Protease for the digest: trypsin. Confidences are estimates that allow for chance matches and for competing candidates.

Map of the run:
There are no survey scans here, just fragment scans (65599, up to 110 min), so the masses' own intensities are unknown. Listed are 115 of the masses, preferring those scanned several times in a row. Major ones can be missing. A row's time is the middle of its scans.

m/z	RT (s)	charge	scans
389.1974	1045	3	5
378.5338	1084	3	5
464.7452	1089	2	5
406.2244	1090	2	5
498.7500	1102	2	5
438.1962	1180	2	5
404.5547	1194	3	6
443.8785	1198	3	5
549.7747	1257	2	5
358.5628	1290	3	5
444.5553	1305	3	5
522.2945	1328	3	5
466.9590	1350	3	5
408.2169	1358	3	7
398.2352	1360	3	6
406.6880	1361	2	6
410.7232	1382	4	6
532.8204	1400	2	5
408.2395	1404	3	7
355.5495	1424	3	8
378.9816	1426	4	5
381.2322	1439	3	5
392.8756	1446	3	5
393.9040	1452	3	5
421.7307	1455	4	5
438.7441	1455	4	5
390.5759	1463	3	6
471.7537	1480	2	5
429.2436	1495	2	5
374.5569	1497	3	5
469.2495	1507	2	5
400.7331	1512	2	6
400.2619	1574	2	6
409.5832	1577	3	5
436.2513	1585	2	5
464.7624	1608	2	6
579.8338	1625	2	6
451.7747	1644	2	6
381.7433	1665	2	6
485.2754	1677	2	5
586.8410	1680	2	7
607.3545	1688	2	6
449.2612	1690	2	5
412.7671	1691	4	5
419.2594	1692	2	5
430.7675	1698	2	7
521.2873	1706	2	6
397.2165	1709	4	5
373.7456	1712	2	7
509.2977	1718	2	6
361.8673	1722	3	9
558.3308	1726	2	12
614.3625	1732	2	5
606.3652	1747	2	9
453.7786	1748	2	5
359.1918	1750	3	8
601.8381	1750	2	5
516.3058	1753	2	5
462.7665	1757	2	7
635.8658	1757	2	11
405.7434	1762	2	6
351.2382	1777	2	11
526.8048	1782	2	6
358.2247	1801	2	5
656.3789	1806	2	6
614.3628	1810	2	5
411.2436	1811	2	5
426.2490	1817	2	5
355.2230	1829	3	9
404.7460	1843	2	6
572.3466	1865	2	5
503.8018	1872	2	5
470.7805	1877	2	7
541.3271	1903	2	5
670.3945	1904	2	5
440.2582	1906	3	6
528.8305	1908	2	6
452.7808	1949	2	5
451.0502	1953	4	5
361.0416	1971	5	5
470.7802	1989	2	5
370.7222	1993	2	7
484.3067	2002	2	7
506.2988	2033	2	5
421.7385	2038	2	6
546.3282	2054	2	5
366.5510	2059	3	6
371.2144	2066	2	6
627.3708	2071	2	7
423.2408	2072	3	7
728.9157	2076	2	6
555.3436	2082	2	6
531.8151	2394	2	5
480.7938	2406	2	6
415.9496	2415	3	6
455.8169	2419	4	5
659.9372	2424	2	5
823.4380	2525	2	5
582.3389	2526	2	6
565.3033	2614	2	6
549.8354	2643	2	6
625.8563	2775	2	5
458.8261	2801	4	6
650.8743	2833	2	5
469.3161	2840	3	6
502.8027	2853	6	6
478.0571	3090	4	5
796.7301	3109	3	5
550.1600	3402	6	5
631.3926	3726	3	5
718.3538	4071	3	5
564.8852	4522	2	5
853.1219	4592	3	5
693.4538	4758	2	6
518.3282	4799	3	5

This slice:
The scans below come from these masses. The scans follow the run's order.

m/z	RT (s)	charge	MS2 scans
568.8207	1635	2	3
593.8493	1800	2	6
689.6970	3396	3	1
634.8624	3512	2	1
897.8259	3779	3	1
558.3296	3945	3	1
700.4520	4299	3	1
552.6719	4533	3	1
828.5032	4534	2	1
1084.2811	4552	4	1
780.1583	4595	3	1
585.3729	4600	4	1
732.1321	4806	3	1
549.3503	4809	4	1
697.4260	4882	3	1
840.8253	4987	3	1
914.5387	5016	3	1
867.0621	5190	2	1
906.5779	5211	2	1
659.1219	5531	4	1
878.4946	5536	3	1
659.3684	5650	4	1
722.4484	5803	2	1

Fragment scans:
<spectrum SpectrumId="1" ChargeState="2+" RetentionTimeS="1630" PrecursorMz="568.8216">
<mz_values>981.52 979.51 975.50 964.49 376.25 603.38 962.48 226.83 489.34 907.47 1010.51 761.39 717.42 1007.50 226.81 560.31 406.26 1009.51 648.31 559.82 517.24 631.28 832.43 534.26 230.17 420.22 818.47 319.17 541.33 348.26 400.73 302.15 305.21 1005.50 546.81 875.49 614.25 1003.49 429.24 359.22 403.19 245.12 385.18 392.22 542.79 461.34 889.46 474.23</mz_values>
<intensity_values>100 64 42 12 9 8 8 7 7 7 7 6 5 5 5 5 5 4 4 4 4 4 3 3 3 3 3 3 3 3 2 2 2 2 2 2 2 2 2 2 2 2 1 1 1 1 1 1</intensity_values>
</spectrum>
Assignments:
- b1+, 376.25
- b3+, 603.38
- b2+, 489.34
- y7+, 761.39
- b4+, 717.42
- parent-NH3++, 560.31
- y6+, 648.31
- parent-H2O++, 559.82
- y5-NH3+, 517.24
- y6-NH3+, 631.28
- y5+, 534.26
- y4+, 420.22
- b5+, 818.47
- y3+, 319.17
- a1+, 348.26
- y3-NH3+, 302.15
- intact tag, 305.21
- b6+, 875.49
- y4-NH3+, 403.19
- y2-NH3+, 245.12
- a2+, 461.34
Likeliest peptide: (tmtpro)-AINNTGSR, 99%

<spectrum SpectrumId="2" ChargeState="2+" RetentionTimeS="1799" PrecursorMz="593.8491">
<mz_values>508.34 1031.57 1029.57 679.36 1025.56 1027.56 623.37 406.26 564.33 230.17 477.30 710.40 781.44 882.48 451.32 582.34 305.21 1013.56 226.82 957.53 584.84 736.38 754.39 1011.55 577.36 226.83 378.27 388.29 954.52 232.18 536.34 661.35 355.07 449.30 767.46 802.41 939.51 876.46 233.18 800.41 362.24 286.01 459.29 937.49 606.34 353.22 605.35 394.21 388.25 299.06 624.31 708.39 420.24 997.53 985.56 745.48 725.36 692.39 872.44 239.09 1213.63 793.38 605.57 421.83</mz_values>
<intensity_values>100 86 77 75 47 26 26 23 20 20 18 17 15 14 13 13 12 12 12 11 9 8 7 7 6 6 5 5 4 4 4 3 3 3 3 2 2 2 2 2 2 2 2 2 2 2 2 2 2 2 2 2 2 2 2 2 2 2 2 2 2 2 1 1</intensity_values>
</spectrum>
Assignments: no assignments
Likeliest peptide: no reliable match

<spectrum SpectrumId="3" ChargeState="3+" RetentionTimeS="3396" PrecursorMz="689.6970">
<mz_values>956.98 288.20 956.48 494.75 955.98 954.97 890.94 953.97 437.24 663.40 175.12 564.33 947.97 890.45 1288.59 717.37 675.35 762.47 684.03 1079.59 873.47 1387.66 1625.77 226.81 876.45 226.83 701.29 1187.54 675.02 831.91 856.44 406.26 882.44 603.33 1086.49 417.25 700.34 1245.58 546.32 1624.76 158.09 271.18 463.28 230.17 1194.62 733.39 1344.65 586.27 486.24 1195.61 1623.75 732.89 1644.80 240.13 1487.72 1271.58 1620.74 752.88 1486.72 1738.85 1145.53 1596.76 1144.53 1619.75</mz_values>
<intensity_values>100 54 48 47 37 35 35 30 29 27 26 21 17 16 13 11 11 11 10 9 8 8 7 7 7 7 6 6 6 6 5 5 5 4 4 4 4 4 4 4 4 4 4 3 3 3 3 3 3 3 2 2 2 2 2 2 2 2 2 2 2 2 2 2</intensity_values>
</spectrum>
Assignments:
- y2+, 288.20
- y7++, 494.75
- b13++ M+1, 890.94
- y6++, 437.24
- b4+, 663.40
- y1+, 175.12
- b3+, 564.33
- b13++, 890.45
- y10-NH3+, 1288.59
- y5+, 717.37
- b5+, 762.47
- parent-NH3+++, 684.03
- b8+, 1079.59
- y6+, 873.47
- y11-NH3+, 1387.66
- y9-NH3+, 1187.54
- y6-NH3+, 856.44
- b1+, 406.26
- y4+, 603.33
- y8-NH3+, 1086.49
- y3+, 417.25
- y5-NH3+, 700.34
- b3-H2O+, 546.32
- y1-NH3+, 158.09
- y2-NH3+, 271.18
- b2+, 463.28
- b9+, 1194.62
- b11++ M+1, 733.39
- y7-NH3++, 486.24
- b11++, 732.89
- y14-NH3+, 1644.80
- y12-NH3+ M+1, 1487.72
- y12-NH3+, 1486.72
Likeliest peptide: (tmtpro)-TGTVVTTDDRNWELR, 99%

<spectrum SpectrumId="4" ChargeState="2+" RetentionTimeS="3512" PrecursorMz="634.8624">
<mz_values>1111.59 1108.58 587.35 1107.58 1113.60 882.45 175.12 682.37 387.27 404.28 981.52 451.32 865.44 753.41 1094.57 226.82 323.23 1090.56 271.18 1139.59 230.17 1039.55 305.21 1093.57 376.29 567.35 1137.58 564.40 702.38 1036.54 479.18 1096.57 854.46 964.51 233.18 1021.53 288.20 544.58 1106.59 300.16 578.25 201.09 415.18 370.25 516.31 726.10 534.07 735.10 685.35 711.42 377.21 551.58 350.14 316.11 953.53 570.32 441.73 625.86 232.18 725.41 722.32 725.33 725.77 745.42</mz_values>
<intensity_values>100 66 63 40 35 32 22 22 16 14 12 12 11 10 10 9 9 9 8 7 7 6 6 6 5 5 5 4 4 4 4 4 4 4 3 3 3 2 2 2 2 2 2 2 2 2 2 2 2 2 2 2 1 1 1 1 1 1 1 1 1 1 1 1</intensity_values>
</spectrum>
Assignments:
- y5+, 587.35
- b5+, 882.45
- y1+, 175.12
- b3+, 682.37
- y3+, 387.27
- b1+, 404.28
- b6+, 981.52
- y7+, 865.44
- b4+, 753.41
- y2-NH3+, 271.18
- intact tag, 305.21
- a1+, 376.29
- b2+, 567.35
- y6+, 702.38
- internal YDAE, 479.18
- a5+, 854.46
- y2+, 288.20
- internal AEV, 300.16
- internal DAEV, 415.18
- y3-NH3+, 370.25
- y4+, 516.31
- y6-NH3+, 685.35
- internal YDA, 350.14
- internal DAE, 316.11
- a6+, 953.53
- y5-NH3+, 570.32
- parent-H2O++, 625.86
- a4+, 725.41
Likeliest peptide: (tmtpro)-VYDAEVLR, 99%

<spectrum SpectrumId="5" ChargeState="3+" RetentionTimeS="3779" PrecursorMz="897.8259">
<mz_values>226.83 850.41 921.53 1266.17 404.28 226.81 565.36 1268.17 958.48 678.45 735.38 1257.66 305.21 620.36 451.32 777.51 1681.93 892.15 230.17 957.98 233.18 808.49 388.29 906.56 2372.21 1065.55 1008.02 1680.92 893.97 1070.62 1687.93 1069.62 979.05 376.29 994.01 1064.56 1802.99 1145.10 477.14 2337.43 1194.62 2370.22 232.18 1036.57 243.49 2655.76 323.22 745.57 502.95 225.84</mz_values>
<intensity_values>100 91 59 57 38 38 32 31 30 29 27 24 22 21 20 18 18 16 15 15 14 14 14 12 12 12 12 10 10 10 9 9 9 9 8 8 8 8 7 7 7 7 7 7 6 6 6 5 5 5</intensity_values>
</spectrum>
Assignments:
- b5+, 850.41
- y10++, 921.53
- b1+, 404.28
- y2+, 565.36
- b11++ M+1, 958.48
- y3+, 678.45
- b4+, 735.38
- intact tag, 305.21
- b3+, 620.36
- y1+, 451.32
- y4+, 777.51
- parent-NH3+++, 892.15
- b11++, 957.98
- y8++, 808.49
- y5+, 906.56
- internal PENK(tmtpro)YE, 1065.55
- y6+ M+1, 1070.62
- y6+, 1069.62
- y11++, 979.05
- a1+, 376.29
- y12++, 1036.57
Likeliest peptide: (tmtpro)-VTDDDPENK(tmtpro)YEVLNK(tmtpro), 99%

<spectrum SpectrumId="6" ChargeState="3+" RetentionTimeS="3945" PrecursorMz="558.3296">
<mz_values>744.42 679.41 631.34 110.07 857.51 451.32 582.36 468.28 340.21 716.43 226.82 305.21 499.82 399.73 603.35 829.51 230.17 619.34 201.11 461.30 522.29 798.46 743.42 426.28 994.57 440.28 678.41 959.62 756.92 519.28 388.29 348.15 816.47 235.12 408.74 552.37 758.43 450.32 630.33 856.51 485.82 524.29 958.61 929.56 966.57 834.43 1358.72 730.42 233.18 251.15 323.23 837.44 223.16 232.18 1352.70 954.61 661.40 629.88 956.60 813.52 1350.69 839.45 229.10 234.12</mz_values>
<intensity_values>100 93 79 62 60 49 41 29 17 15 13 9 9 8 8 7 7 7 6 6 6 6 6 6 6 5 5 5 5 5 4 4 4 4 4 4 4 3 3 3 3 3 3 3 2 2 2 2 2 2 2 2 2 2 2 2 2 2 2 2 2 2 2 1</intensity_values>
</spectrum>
Assignments:
- b3+, 744.42
- y3+, 679.41
- b2+, 631.34
- H immonium, 110.07
- b4+, 857.51
- y1+, 451.32
- y2+, 582.36
- b1+, 468.28
- y3++, 340.21
- a3+, 716.43
- intact tag, 305.21
- a4+, 829.51
- internal PM-CO, 201.11
- y4-H2O+, 798.46
- b5+, 994.57
- a1+, 440.28
- y4+, 816.47
- internal HP, 235.12
- y4++, 408.74
- y5+, 929.56
- a5+, 966.57
- internal IH, 251.15
- internal IH-CO, 223.16
- y3-H2O+, 661.40
- internal PM, 229.10
Likeliest peptide: (tmtpro)-YYIIHPMK(tmtpro), 99%

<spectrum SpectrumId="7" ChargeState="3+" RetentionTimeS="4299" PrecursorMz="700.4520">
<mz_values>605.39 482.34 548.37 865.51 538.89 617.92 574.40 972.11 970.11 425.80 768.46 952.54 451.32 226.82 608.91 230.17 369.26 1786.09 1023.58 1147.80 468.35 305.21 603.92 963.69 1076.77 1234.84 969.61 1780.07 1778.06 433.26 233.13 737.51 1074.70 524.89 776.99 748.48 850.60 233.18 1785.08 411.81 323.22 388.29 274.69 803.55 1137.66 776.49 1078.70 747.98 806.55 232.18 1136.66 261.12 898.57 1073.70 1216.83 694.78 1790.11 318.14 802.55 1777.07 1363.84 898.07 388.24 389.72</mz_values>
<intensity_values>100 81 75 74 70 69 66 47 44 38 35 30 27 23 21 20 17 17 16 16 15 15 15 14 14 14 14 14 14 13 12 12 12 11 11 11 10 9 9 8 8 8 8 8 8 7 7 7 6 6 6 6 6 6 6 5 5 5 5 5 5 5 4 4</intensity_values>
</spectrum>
Assignments:
- y3+, 605.39
- b3++, 482.34
- y2+, 548.37
- y5+, 865.51
- b4++, 538.89
- b6++, 617.92
- b5++, 574.40
- b2++, 425.80
- y4+, 768.46
- y6+, 952.54
- y1+, 451.32
- b6-H2O++, 608.91
- b1++, 369.26
- y7+, 1023.58
- b5+, 1147.80
- intact tag, 305.21
- b3+, 963.69
- b4+, 1076.77
- b6+, 1234.84
- y5++, 433.26
- internal PY-CO, 233.13
- b1+, 737.51
- b9++ M+1, 776.99
- b8++ M+1, 748.48
- b2+, 850.60
- y2++, 274.69
- y8+ M+1, 1137.66
- b9++, 776.49
- b8++, 747.98
- y8+, 1136.66
- internal PY, 261.12
- b6-H2O+, 1216.83
- parent-NH3+++, 694.78
- internal PYG, 318.14
Likeliest peptide: (tmtpro)-K(tmtpro)LLLASPYGPK(tmtpro), 99%

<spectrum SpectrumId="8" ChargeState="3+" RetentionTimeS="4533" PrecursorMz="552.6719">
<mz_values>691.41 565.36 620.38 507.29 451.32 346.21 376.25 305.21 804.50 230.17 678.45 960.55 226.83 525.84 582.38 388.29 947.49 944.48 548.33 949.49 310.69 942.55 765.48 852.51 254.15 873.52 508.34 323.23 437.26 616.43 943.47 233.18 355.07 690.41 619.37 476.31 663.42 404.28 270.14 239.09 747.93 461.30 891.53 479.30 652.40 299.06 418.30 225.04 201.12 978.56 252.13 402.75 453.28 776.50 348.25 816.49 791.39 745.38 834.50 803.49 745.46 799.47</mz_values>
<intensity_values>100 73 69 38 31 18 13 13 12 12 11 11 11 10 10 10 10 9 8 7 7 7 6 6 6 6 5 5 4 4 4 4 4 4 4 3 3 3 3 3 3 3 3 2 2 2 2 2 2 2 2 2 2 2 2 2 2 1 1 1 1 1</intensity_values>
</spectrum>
Assignments:
- b4+, 691.41
- y2+, 565.36
- b3+, 620.38
- b2+, 507.29
- y1+, 451.32
- b1+, 376.25
- intact tag, 305.21
- b5+, 804.50
- y3+, 678.45
- b7-H2O+, 960.55
- y2-NH3+, 548.33
- y4+, 765.48
- y5+, 852.51
- b6-H2O+, 873.52
- a4+, 663.42
- b6+, 891.53
- a2+, 479.30
- internal LS, 201.12
- b7+, 978.56
- a5+, 776.50
- a1+, 348.25
- y5-H2O+, 834.50
Likeliest peptide: (tmtpro)-AMIALSSINK(tmtpro), 99%

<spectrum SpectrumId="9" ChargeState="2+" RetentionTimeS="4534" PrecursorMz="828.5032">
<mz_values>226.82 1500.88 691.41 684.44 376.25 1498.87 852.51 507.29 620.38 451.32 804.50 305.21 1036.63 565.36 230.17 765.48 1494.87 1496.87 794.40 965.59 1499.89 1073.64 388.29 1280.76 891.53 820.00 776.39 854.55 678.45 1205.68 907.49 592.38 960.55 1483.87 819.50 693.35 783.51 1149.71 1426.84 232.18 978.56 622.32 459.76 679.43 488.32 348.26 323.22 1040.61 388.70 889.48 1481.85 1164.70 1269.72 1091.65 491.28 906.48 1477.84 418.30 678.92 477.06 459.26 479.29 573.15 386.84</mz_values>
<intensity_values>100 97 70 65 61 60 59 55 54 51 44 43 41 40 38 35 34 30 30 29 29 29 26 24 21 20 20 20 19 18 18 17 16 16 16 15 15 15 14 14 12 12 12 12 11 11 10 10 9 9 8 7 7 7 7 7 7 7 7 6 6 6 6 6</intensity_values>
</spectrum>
The same neutral mass as scan 8, in a different charge state and at about the same time. Shared peaks include that scan's b5+, b6+, b7+, y1+, y2+, y3+, y4+ and y5+.
Assignments:
- b4+, 691.41
- b1+, 376.25
- y5+, 852.51
- b2+, 507.29
- b3+, 620.38
- y1+, 451.32
- b5+, 804.50
- intact tag, 305.21
- y7+, 1036.63
- y2+, 565.36
- y4+, 765.48
- y6+, 965.59
- b8-H2O+, 1073.64
- y9+, 1280.76
- b6+, 891.53
- parent-NH3++, 820.00
- y3+, 678.45
- b9+, 1205.68
- a3+, 592.38
- b7-H2O+, 960.55
- parent-H2O++, 819.50
- y8+, 1149.71
- b7+, 978.56
- a1+, 348.26
- b8+, 1091.65
- a2+, 479.29
Likeliest peptide: (tmtpro)-AMIALSSINK(tmtpro), 99%

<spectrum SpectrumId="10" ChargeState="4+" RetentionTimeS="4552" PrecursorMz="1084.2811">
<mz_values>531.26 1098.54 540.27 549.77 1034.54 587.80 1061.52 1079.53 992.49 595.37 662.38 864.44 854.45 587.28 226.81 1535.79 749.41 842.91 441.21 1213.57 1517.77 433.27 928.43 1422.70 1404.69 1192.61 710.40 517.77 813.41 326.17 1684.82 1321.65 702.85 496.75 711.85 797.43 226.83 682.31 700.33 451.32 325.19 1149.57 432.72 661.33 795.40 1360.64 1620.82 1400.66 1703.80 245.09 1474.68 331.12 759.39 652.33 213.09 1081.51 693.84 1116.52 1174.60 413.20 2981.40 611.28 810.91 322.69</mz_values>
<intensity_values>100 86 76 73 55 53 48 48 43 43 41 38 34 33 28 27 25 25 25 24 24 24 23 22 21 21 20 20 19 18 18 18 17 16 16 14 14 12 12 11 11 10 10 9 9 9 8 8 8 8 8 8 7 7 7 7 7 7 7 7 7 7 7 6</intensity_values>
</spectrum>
Assignments: no assignments
Likeliest peptide: not identified

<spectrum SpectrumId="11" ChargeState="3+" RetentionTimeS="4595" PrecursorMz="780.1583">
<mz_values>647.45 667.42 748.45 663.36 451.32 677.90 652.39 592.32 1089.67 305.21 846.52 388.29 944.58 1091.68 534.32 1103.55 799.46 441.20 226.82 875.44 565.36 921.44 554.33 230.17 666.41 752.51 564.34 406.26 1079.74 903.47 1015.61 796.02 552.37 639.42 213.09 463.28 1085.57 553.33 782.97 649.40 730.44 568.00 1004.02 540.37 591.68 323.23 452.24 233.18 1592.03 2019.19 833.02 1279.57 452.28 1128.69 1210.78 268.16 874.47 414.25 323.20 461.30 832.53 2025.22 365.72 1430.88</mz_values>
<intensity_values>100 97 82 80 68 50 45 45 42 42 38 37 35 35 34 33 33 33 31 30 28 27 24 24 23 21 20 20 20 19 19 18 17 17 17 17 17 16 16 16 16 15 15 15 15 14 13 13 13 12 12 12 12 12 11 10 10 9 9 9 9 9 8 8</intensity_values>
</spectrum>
Assignments:
- b5+, 748.45
- y1+, 451.32
- intact tag, 305.21
- b11++, 846.52
- b7+, 944.58
- b3+, 534.32
- b1+, 406.26
- y4+, 1079.74
- b8+, 1015.61
- y9++, 796.02
- b2+, 463.28
- b5-H2O+, 730.44
- y4++, 540.37
- b9+, 1128.69
- y5+, 1210.78
- internal PVA, 268.16
Likeliest peptide: (tmtpro)-TGALTPVAIMK(tmtpro)PVK(tmtpro), 99%

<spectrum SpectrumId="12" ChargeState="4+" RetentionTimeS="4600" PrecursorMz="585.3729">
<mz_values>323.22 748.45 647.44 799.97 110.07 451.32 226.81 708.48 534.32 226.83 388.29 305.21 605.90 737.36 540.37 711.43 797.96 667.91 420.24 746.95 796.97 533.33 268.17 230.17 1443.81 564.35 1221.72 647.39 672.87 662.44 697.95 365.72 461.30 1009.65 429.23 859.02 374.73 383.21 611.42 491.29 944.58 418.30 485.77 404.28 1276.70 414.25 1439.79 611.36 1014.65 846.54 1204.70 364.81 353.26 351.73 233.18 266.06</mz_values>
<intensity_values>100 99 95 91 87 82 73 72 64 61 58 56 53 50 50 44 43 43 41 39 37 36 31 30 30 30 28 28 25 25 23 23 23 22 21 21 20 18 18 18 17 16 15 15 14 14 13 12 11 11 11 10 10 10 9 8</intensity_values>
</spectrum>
Same neutral mass as scan 11, in a different charge state and at about the same time. Recurring here: that scan's b3+, b5+, y1+ and y4++.
Assignments:
- b5+, 748.45
- y3+, 647.44
- y1+, 451.32
- b3+, 534.32
- intact tag, 305.21
- y5++, 605.90
- y4++, 540.37
- internal PVA, 268.17
- y6++, 662.44
- y7++, 697.95
Likeliest peptide: (tmtpro)-TGALTPVAIMK(tmtpro)PVK(tmtpro), 99%

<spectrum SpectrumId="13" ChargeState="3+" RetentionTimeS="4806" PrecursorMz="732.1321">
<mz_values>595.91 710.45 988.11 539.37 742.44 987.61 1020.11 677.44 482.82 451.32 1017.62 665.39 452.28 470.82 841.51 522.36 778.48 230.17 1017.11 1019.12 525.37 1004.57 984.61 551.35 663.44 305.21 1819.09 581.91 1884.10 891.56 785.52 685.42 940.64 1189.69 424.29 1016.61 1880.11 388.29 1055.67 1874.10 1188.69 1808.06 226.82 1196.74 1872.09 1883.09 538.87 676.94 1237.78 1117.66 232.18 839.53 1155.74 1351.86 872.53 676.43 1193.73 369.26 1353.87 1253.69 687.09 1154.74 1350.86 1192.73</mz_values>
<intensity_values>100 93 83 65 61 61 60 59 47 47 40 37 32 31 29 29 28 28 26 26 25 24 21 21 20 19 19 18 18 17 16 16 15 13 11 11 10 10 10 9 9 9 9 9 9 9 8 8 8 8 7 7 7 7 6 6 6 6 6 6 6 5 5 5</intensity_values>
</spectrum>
Assignments:
- b5++, 595.91
- b4++, 539.37
- y4+, 742.44
- b6++, 677.44
- b3++, 482.82
- y1+, 451.32
- y5+, 841.51
- y2+, 522.36
- y6+, 1004.57
- intact tag, 305.21
- y3+, 685.42
- y7+, 1117.66
- b10++, 872.53
- b1++, 369.26
- b6+, 1353.87
Likeliest peptide: (tmtpro)-K(tmtpro)LNLLYVGYAK(tmtpro), 99%
Apparently also in the isolation window: (tmtpro)-FVNILM(ox)VDGK(tmtpro)K(tmtpro), 3+, precursor 731.45. Ions: b2+ 551.35, b3+ 665.39, b4+ 778.48, b5+ 891.56, y3+ 940.64, y4+ 1055.67, y5+ 1154.74

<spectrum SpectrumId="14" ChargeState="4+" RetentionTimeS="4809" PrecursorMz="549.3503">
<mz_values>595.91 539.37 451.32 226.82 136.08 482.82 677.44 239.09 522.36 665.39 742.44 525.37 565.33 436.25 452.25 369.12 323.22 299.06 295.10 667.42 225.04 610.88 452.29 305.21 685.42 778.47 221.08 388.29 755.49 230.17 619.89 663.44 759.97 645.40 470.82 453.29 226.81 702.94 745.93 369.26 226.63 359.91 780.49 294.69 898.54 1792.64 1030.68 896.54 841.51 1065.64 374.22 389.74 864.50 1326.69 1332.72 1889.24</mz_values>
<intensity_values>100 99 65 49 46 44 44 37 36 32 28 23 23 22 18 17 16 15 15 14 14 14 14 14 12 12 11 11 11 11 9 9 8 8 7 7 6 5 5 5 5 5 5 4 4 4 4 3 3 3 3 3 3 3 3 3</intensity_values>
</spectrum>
The same neutral mass as scan 13, at another charge and at about the same time. Recurring here: scan 13's b4++, b5++, b6++, y1+, y2+, y3+, y4+ and y5+.
Assignments:
- b5++, 595.91
- b4++, 539.37
- y1+, 451.32
- Y immonium, 136.08
- b3++, 482.82
- b6++, 677.44
- y2+, 522.36
- y4+, 742.44
- intact tag, 305.21
- y3+, 685.42
- b8++, 755.49
- b1++, 369.26
- y5+, 841.51
Likeliest peptide: (tmtpro)-K(tmtpro)LNLLYVGYAK(tmtpro), 99%

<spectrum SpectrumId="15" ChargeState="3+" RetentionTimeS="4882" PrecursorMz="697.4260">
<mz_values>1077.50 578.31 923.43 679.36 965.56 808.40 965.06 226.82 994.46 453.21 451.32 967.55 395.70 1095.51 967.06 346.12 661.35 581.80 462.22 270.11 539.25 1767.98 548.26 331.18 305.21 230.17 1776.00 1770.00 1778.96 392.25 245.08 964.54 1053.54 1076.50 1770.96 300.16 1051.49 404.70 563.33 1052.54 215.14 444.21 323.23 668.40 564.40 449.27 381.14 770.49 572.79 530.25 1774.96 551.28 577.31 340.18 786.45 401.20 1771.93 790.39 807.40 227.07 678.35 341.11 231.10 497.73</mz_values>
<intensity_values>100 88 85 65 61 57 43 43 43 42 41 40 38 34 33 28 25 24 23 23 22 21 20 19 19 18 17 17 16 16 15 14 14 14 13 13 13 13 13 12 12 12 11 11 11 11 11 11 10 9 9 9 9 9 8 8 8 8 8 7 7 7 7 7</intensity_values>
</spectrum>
Assignments:
- intact tag, 305.21
- b5++, 563.33
- b7++, 668.40
- y12++, 770.49
- b2+, 551.28
Likeliest peptide: (tmtpro)-MDAAK(tmtpro)PLLIGLSPR, 25% / another sequence or form, 75%

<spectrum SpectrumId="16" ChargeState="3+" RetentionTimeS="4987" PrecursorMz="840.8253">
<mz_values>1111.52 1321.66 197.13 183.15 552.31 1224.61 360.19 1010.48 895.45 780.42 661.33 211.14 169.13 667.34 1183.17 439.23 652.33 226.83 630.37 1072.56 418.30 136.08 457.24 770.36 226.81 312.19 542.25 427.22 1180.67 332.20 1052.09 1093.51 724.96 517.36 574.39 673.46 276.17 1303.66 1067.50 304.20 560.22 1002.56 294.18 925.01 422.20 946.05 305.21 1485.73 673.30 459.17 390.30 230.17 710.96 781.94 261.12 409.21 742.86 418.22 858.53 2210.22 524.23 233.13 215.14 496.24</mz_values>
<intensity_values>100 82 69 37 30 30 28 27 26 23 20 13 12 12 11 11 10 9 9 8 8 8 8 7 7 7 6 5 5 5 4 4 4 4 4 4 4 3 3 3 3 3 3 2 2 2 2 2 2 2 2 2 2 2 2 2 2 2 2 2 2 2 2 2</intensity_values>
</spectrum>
Assignments:
- y5+, 630.37
- y9+, 1072.56
- b1+, 418.30
- y17++, 1052.09
- b9++, 724.96
- b2+, 517.36
- b3+, 574.39
- b4+, 673.46
- y16++, 1002.56
- b13++, 946.05
- intact tag, 305.21
- a1+, 390.30
- y3+, 418.22
- b6+, 858.53
Likeliest peptide: (tmtpro)-IVGVGQTGK(tmtpro)PMVDVIGWR, 90%

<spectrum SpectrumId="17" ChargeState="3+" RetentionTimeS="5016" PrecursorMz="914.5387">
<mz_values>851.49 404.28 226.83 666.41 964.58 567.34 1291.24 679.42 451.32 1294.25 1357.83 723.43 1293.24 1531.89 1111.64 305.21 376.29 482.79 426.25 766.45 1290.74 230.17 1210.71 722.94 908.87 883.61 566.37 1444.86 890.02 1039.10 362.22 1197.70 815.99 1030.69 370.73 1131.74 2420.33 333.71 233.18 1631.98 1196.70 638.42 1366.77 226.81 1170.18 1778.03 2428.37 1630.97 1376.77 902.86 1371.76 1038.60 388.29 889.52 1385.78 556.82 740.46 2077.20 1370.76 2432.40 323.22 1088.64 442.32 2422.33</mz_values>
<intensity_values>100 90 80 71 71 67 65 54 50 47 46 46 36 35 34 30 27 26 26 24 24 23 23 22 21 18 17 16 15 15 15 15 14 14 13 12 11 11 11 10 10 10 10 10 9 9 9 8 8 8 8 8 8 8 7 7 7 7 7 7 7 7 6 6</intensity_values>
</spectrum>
Assignments:
- b5+, 851.49
- b1+, 404.28
- b3+, 666.41
- b6+, 964.58
- b2+, 567.34
- y6++, 679.42
- y1+, 451.32
- y6+, 1357.83
- b4+, 723.43
- y8+, 1531.89
- b7+, 1111.64
- intact tag, 305.21
- a1+, 376.29
- y8++, 766.45
- b8+, 1210.71
- y7++, 722.94
- parent-NH3+++, 908.87
- y2+, 883.61
- y4++, 566.37
- y7+, 1444.86
- y10++ M+1, 890.02
- y13++ M+1, 1039.10
- y9++, 815.99
- y3+, 1030.69
- y4+, 1131.74
- y9+ M+1, 1631.98
- a3+, 638.42
- b10-H2O+, 1366.77
- y10+, 1778.03
- y9+, 1630.97
- y13++, 1038.60
- y10++, 889.52
- y2++, 442.32
Likeliest peptide: (tmtpro)-VYVGQLFVSSPETFK(tmtpro)K(tmtpro), 99%

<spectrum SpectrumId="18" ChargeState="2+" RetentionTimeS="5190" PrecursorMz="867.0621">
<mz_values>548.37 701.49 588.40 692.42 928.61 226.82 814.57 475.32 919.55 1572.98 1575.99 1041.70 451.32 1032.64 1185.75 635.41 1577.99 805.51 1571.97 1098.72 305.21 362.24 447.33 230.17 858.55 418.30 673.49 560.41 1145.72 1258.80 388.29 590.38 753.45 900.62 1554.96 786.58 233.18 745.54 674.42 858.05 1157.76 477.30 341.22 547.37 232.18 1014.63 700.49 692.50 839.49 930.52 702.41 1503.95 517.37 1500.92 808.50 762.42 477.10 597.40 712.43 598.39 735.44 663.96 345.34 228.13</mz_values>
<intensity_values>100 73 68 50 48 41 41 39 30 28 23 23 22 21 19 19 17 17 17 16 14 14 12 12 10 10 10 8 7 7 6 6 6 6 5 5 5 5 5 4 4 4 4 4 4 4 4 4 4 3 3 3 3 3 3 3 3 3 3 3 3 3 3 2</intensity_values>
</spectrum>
Assignments:
- y2+, 548.37
- b4+, 701.49
- b3+, 588.40
- y4+, 692.42
- b6+, 928.61
- b5+, 814.57
- b2+, 475.32
- y6+, 919.55
- b7+, 1041.70
- y1+, 451.32
- y7+, 1032.64
- b9+, 1185.75
- y3+, 635.41
- y5+, 805.51
- b8+, 1098.72
- intact tag, 305.21
- b1+, 362.24
- a2+, 447.33
- parent-NH3++, 858.55
- a4+, 673.49
- a3+, 560.41
- y8+, 1145.72
- y9+, 1258.80
- a6+, 900.62
- a5+, 786.58
- y4-H2O+, 674.42
- parent-H2O++, 858.05
- a9+, 1157.76
- internal LIN, 341.22
- y7-H2O+, 1014.63
- internal IN, 228.13
Likeliest peptide: (tmtpro)-GLLLINIGSPK(tmtpro), 99%

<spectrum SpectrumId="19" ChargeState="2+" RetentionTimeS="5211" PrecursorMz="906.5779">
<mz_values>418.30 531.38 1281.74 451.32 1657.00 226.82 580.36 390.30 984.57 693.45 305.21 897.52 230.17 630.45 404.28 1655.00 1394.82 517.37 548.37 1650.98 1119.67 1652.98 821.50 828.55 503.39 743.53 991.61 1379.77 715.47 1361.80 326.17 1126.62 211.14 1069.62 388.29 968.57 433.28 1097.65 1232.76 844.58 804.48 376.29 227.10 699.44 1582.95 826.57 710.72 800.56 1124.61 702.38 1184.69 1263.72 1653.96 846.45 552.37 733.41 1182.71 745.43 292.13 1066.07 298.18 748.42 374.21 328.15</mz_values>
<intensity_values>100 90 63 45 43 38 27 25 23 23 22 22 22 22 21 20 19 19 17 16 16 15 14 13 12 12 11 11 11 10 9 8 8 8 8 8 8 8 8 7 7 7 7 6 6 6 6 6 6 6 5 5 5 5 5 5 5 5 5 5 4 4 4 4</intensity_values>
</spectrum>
Assignments:
- y1+, 451.32
- intact tag, 305.21
- b3+, 630.45
- b1+, 404.28
- b2+, 517.37
- b4+, 743.53
- y7+, 1069.62
- y6+, 968.57
- b5+, 844.58
- a1+, 376.29
- y3+, 699.44
- b5-H2O+, 826.57
- y2+, 552.37
- y8+, 1182.71
Likeliest peptide: (tmtpro)-VLILTAPTFTK(tmtpro), 99%

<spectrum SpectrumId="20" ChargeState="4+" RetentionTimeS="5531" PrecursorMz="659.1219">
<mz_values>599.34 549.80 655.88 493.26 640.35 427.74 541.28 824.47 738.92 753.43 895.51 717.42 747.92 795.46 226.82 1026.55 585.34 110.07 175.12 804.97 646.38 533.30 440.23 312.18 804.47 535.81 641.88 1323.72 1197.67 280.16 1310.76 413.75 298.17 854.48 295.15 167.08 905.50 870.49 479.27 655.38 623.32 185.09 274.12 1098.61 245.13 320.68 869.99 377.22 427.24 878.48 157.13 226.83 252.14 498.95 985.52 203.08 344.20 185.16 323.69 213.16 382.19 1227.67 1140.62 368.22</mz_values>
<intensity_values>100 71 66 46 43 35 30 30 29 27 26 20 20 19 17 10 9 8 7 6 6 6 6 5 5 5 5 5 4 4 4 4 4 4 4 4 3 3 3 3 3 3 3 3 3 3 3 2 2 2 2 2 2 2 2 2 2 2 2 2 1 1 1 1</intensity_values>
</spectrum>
Assignments:
- b8++, 599.34
- b7++, 549.80
- b9++, 655.88
- b6++, 493.26
- y5+, 640.35
- b5++, 427.74
- y4+, 541.28
- y7+, 824.47
- b11-H2O++, 738.92
- y6+, 753.43
- y8+, 895.51
- b4+, 717.42
- b11++, 747.92
- b12-H2O++, 795.46
- y9+, 1026.55
- H immonium, 110.07
- y1+, 175.12
- b12++ M+1, 804.97
- b3+, 646.38
- b2+, 533.30
- y3+, 440.23
- y2+, 312.18
- b12++, 804.47
- y12+, 1323.72
- b8+, 1197.67
- internal LPS-H2O, 280.16
- b9+, 1310.76
- internal LPS, 298.17
- b5+, 854.48
- y2-NH3+, 295.15
- internal PS-H2O, 167.08
- b14++, 905.50
- b13++ M+1, 870.49
- y5-NH3+, 623.32
- internal PS, 185.09
- internal MAA, 274.12
- b7+, 1098.61
- internal ML, 245.13
- y5++, 320.68
- b13++, 869.99
- y6++, 377.22
- y8-NH3+, 878.48
- b6+, 985.52
- internal MA, 203.08
- internal MLV, 344.20
- internal LV-CO, 185.16
- internal LV, 213.16
- internal HML, 382.19
- y6-H2O++, 368.22
Likeliest peptide: (tmtpro)-NNIAHMLVLPSLMAAIVTQHR, 99%

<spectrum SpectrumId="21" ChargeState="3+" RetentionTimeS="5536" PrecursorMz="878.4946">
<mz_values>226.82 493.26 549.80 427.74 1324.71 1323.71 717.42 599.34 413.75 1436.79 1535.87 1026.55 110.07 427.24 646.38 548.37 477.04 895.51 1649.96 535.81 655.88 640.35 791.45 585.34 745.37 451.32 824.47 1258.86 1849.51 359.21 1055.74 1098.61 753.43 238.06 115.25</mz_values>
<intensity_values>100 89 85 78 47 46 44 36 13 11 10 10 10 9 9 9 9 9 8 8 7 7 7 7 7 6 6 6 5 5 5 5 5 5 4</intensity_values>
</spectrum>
The same neutral mass as scan 20, at another charge and at about the same time. Shared peaks include that scan's b8++, b9++, y5+, y6+, y7+, y8+, y9+ and y12+.
Assignments:
- b6++, 493.26
- b7++, 549.80
- b5++, 427.74
- y12+ M+1, 1324.71
- y12+, 1323.71
- b4+, 717.42
- b8++, 599.34
- y13+, 1436.79
- y14+, 1535.87
- y9+, 1026.55
- H immonium, 110.07
- b3+, 646.38
- y8+, 895.51
- b9++, 655.88
- y5+, 640.35
- y7+, 824.47
- b7+, 1098.61
- y6+, 753.43
Likeliest peptide: (tmtpro)-NNIAHMLVLPSLMAAIVTQHR, 99%

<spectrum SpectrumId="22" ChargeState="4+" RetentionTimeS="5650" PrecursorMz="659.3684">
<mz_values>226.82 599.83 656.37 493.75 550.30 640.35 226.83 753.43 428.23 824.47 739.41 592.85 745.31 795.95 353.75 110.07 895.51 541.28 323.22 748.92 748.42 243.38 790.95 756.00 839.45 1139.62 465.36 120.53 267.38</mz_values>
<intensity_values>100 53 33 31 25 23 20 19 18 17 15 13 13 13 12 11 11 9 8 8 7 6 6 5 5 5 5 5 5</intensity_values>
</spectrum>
Relative to scan 21, this peptide measures about 0.98 Da heavier. The peaks in common include that scan's y5+, y6+, y7+ and y8+. Moved by the same mass, divided by the ion's charge: scan 21's b5++ to 428.23, b6++ to 493.75, b7++ to 550.30, b8++ to 599.83, b9++ to 656.37.
Assignments:
- b8++, 599.83
- b9++, 656.37
- b6++, 493.75
- b7++, 550.30
- y5+, 640.35
- y6+, 753.43
- b5++, 428.23
- y7+, 824.47
- b11-H2O++, 739.41
- b12-H2O++, 795.95
- H immonium, 110.07
- y8+, 895.51
- y4+, 541.28
- b11++ M+1, 748.92
- b11++, 748.42
Likeliest peptide: (tmtpro)-N(deam)NIAHMLVLPSLMAAIVTQHR, 55% / (tmtpro)-NN(deam)IAHMLVLPSLMAAIVTQHR, 40%

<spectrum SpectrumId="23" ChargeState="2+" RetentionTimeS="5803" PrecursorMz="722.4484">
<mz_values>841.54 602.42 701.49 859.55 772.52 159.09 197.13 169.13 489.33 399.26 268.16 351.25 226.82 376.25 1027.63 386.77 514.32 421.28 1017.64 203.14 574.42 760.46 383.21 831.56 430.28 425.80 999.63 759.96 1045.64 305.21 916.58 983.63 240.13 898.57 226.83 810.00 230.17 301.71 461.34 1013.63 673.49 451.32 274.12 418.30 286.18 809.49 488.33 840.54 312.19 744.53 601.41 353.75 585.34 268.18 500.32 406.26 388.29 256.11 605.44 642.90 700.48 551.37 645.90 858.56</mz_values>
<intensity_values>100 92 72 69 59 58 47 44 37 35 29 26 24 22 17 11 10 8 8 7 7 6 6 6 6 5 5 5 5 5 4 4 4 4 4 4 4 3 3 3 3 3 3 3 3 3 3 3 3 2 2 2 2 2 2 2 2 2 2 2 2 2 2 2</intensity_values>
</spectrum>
Assignments:
- b6-H2O+, 841.54
- b3+, 602.42
- b4+, 701.49
- b6+, 859.55
- b5+, 772.52
- W immonium, 159.09
- internal PV, 197.13
- internal PV-CO, 169.13
- b2+, 489.33
- y4+, 399.26
- internal PVA, 268.16
- b1+, 376.25
- b7-H2O+, 1027.63
- a7+, 1017.64
- y2+, 203.14
- a3+, 574.42
- internal WPV, 383.21
- a6+, 831.56
- b7+, 1045.64
- intact tag, 305.21
- a2+, 461.34
- a4+, 673.49
- internal SW, 274.12
- a5+, 744.53
- y5+, 585.34
- internal SW-H2O, 256.11
Likeliest peptide: (tmtpro)-ALLVASWPVAL, 98%

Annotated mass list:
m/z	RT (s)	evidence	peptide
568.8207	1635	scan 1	(tmtpro)-AINNTGSR
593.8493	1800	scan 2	no label
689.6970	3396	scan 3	(tmtpro)-TGTVVTTDDRNWELR
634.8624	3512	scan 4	(tmtpro)-VYDAEVLR
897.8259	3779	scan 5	(tmtpro)-VTDDDPENK(tmtpro)YEVLNK(tmtpro)
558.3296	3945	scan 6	(tmtpro)-YYIIHPMK(tmtpro)
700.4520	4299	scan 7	(tmtpro)-K(tmtpro)LLLASPYGPK(tmtpro)
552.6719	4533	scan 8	(tmtpro)-AMIALSSINK(tmtpro)
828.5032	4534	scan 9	(tmtpro)-AMIALSSINK(tmtpro)
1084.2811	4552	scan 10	no label
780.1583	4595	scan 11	(tmtpro)-TGALTPVAIMK(tmtpro)PVK(tmtpro)
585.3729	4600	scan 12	(tmtpro)-TGALTPVAIMK(tmtpro)PVK(tmtpro)
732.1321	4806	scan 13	(tmtpro)-K(tmtpro)LNLLYVGYAK(tmtpro)
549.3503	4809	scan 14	(tmtpro)-K(tmtpro)LNLLYVGYAK(tmtpro)
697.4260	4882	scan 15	(tmtpro)-MDAAK(tmtpro)PLLIGLSPR (only a guess)
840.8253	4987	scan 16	(tmtpro)-IVGVGQTGK(tmtpro)PMVDVIGWR
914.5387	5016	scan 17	(tmtpro)-VYVGQLFVSSPETFK(tmtpro)K(tmtpro)
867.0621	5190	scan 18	(tmtpro)-GLLLINIGSPK(tmtpro)
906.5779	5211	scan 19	(tmtpro)-VLILTAPTFTK(tmtpro)
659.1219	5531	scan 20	(tmtpro)-NNIAHMLVLPSLMAAIVTQHR
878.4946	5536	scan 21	(tmtpro)-NNIAHMLVLPSLMAAIVTQHR
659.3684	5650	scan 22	(tmtpro)-N(deam)NIAHMLVLPSLMAAIVTQHR (site uncertain)
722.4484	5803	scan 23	(tmtpro)-ALLVASWPVAL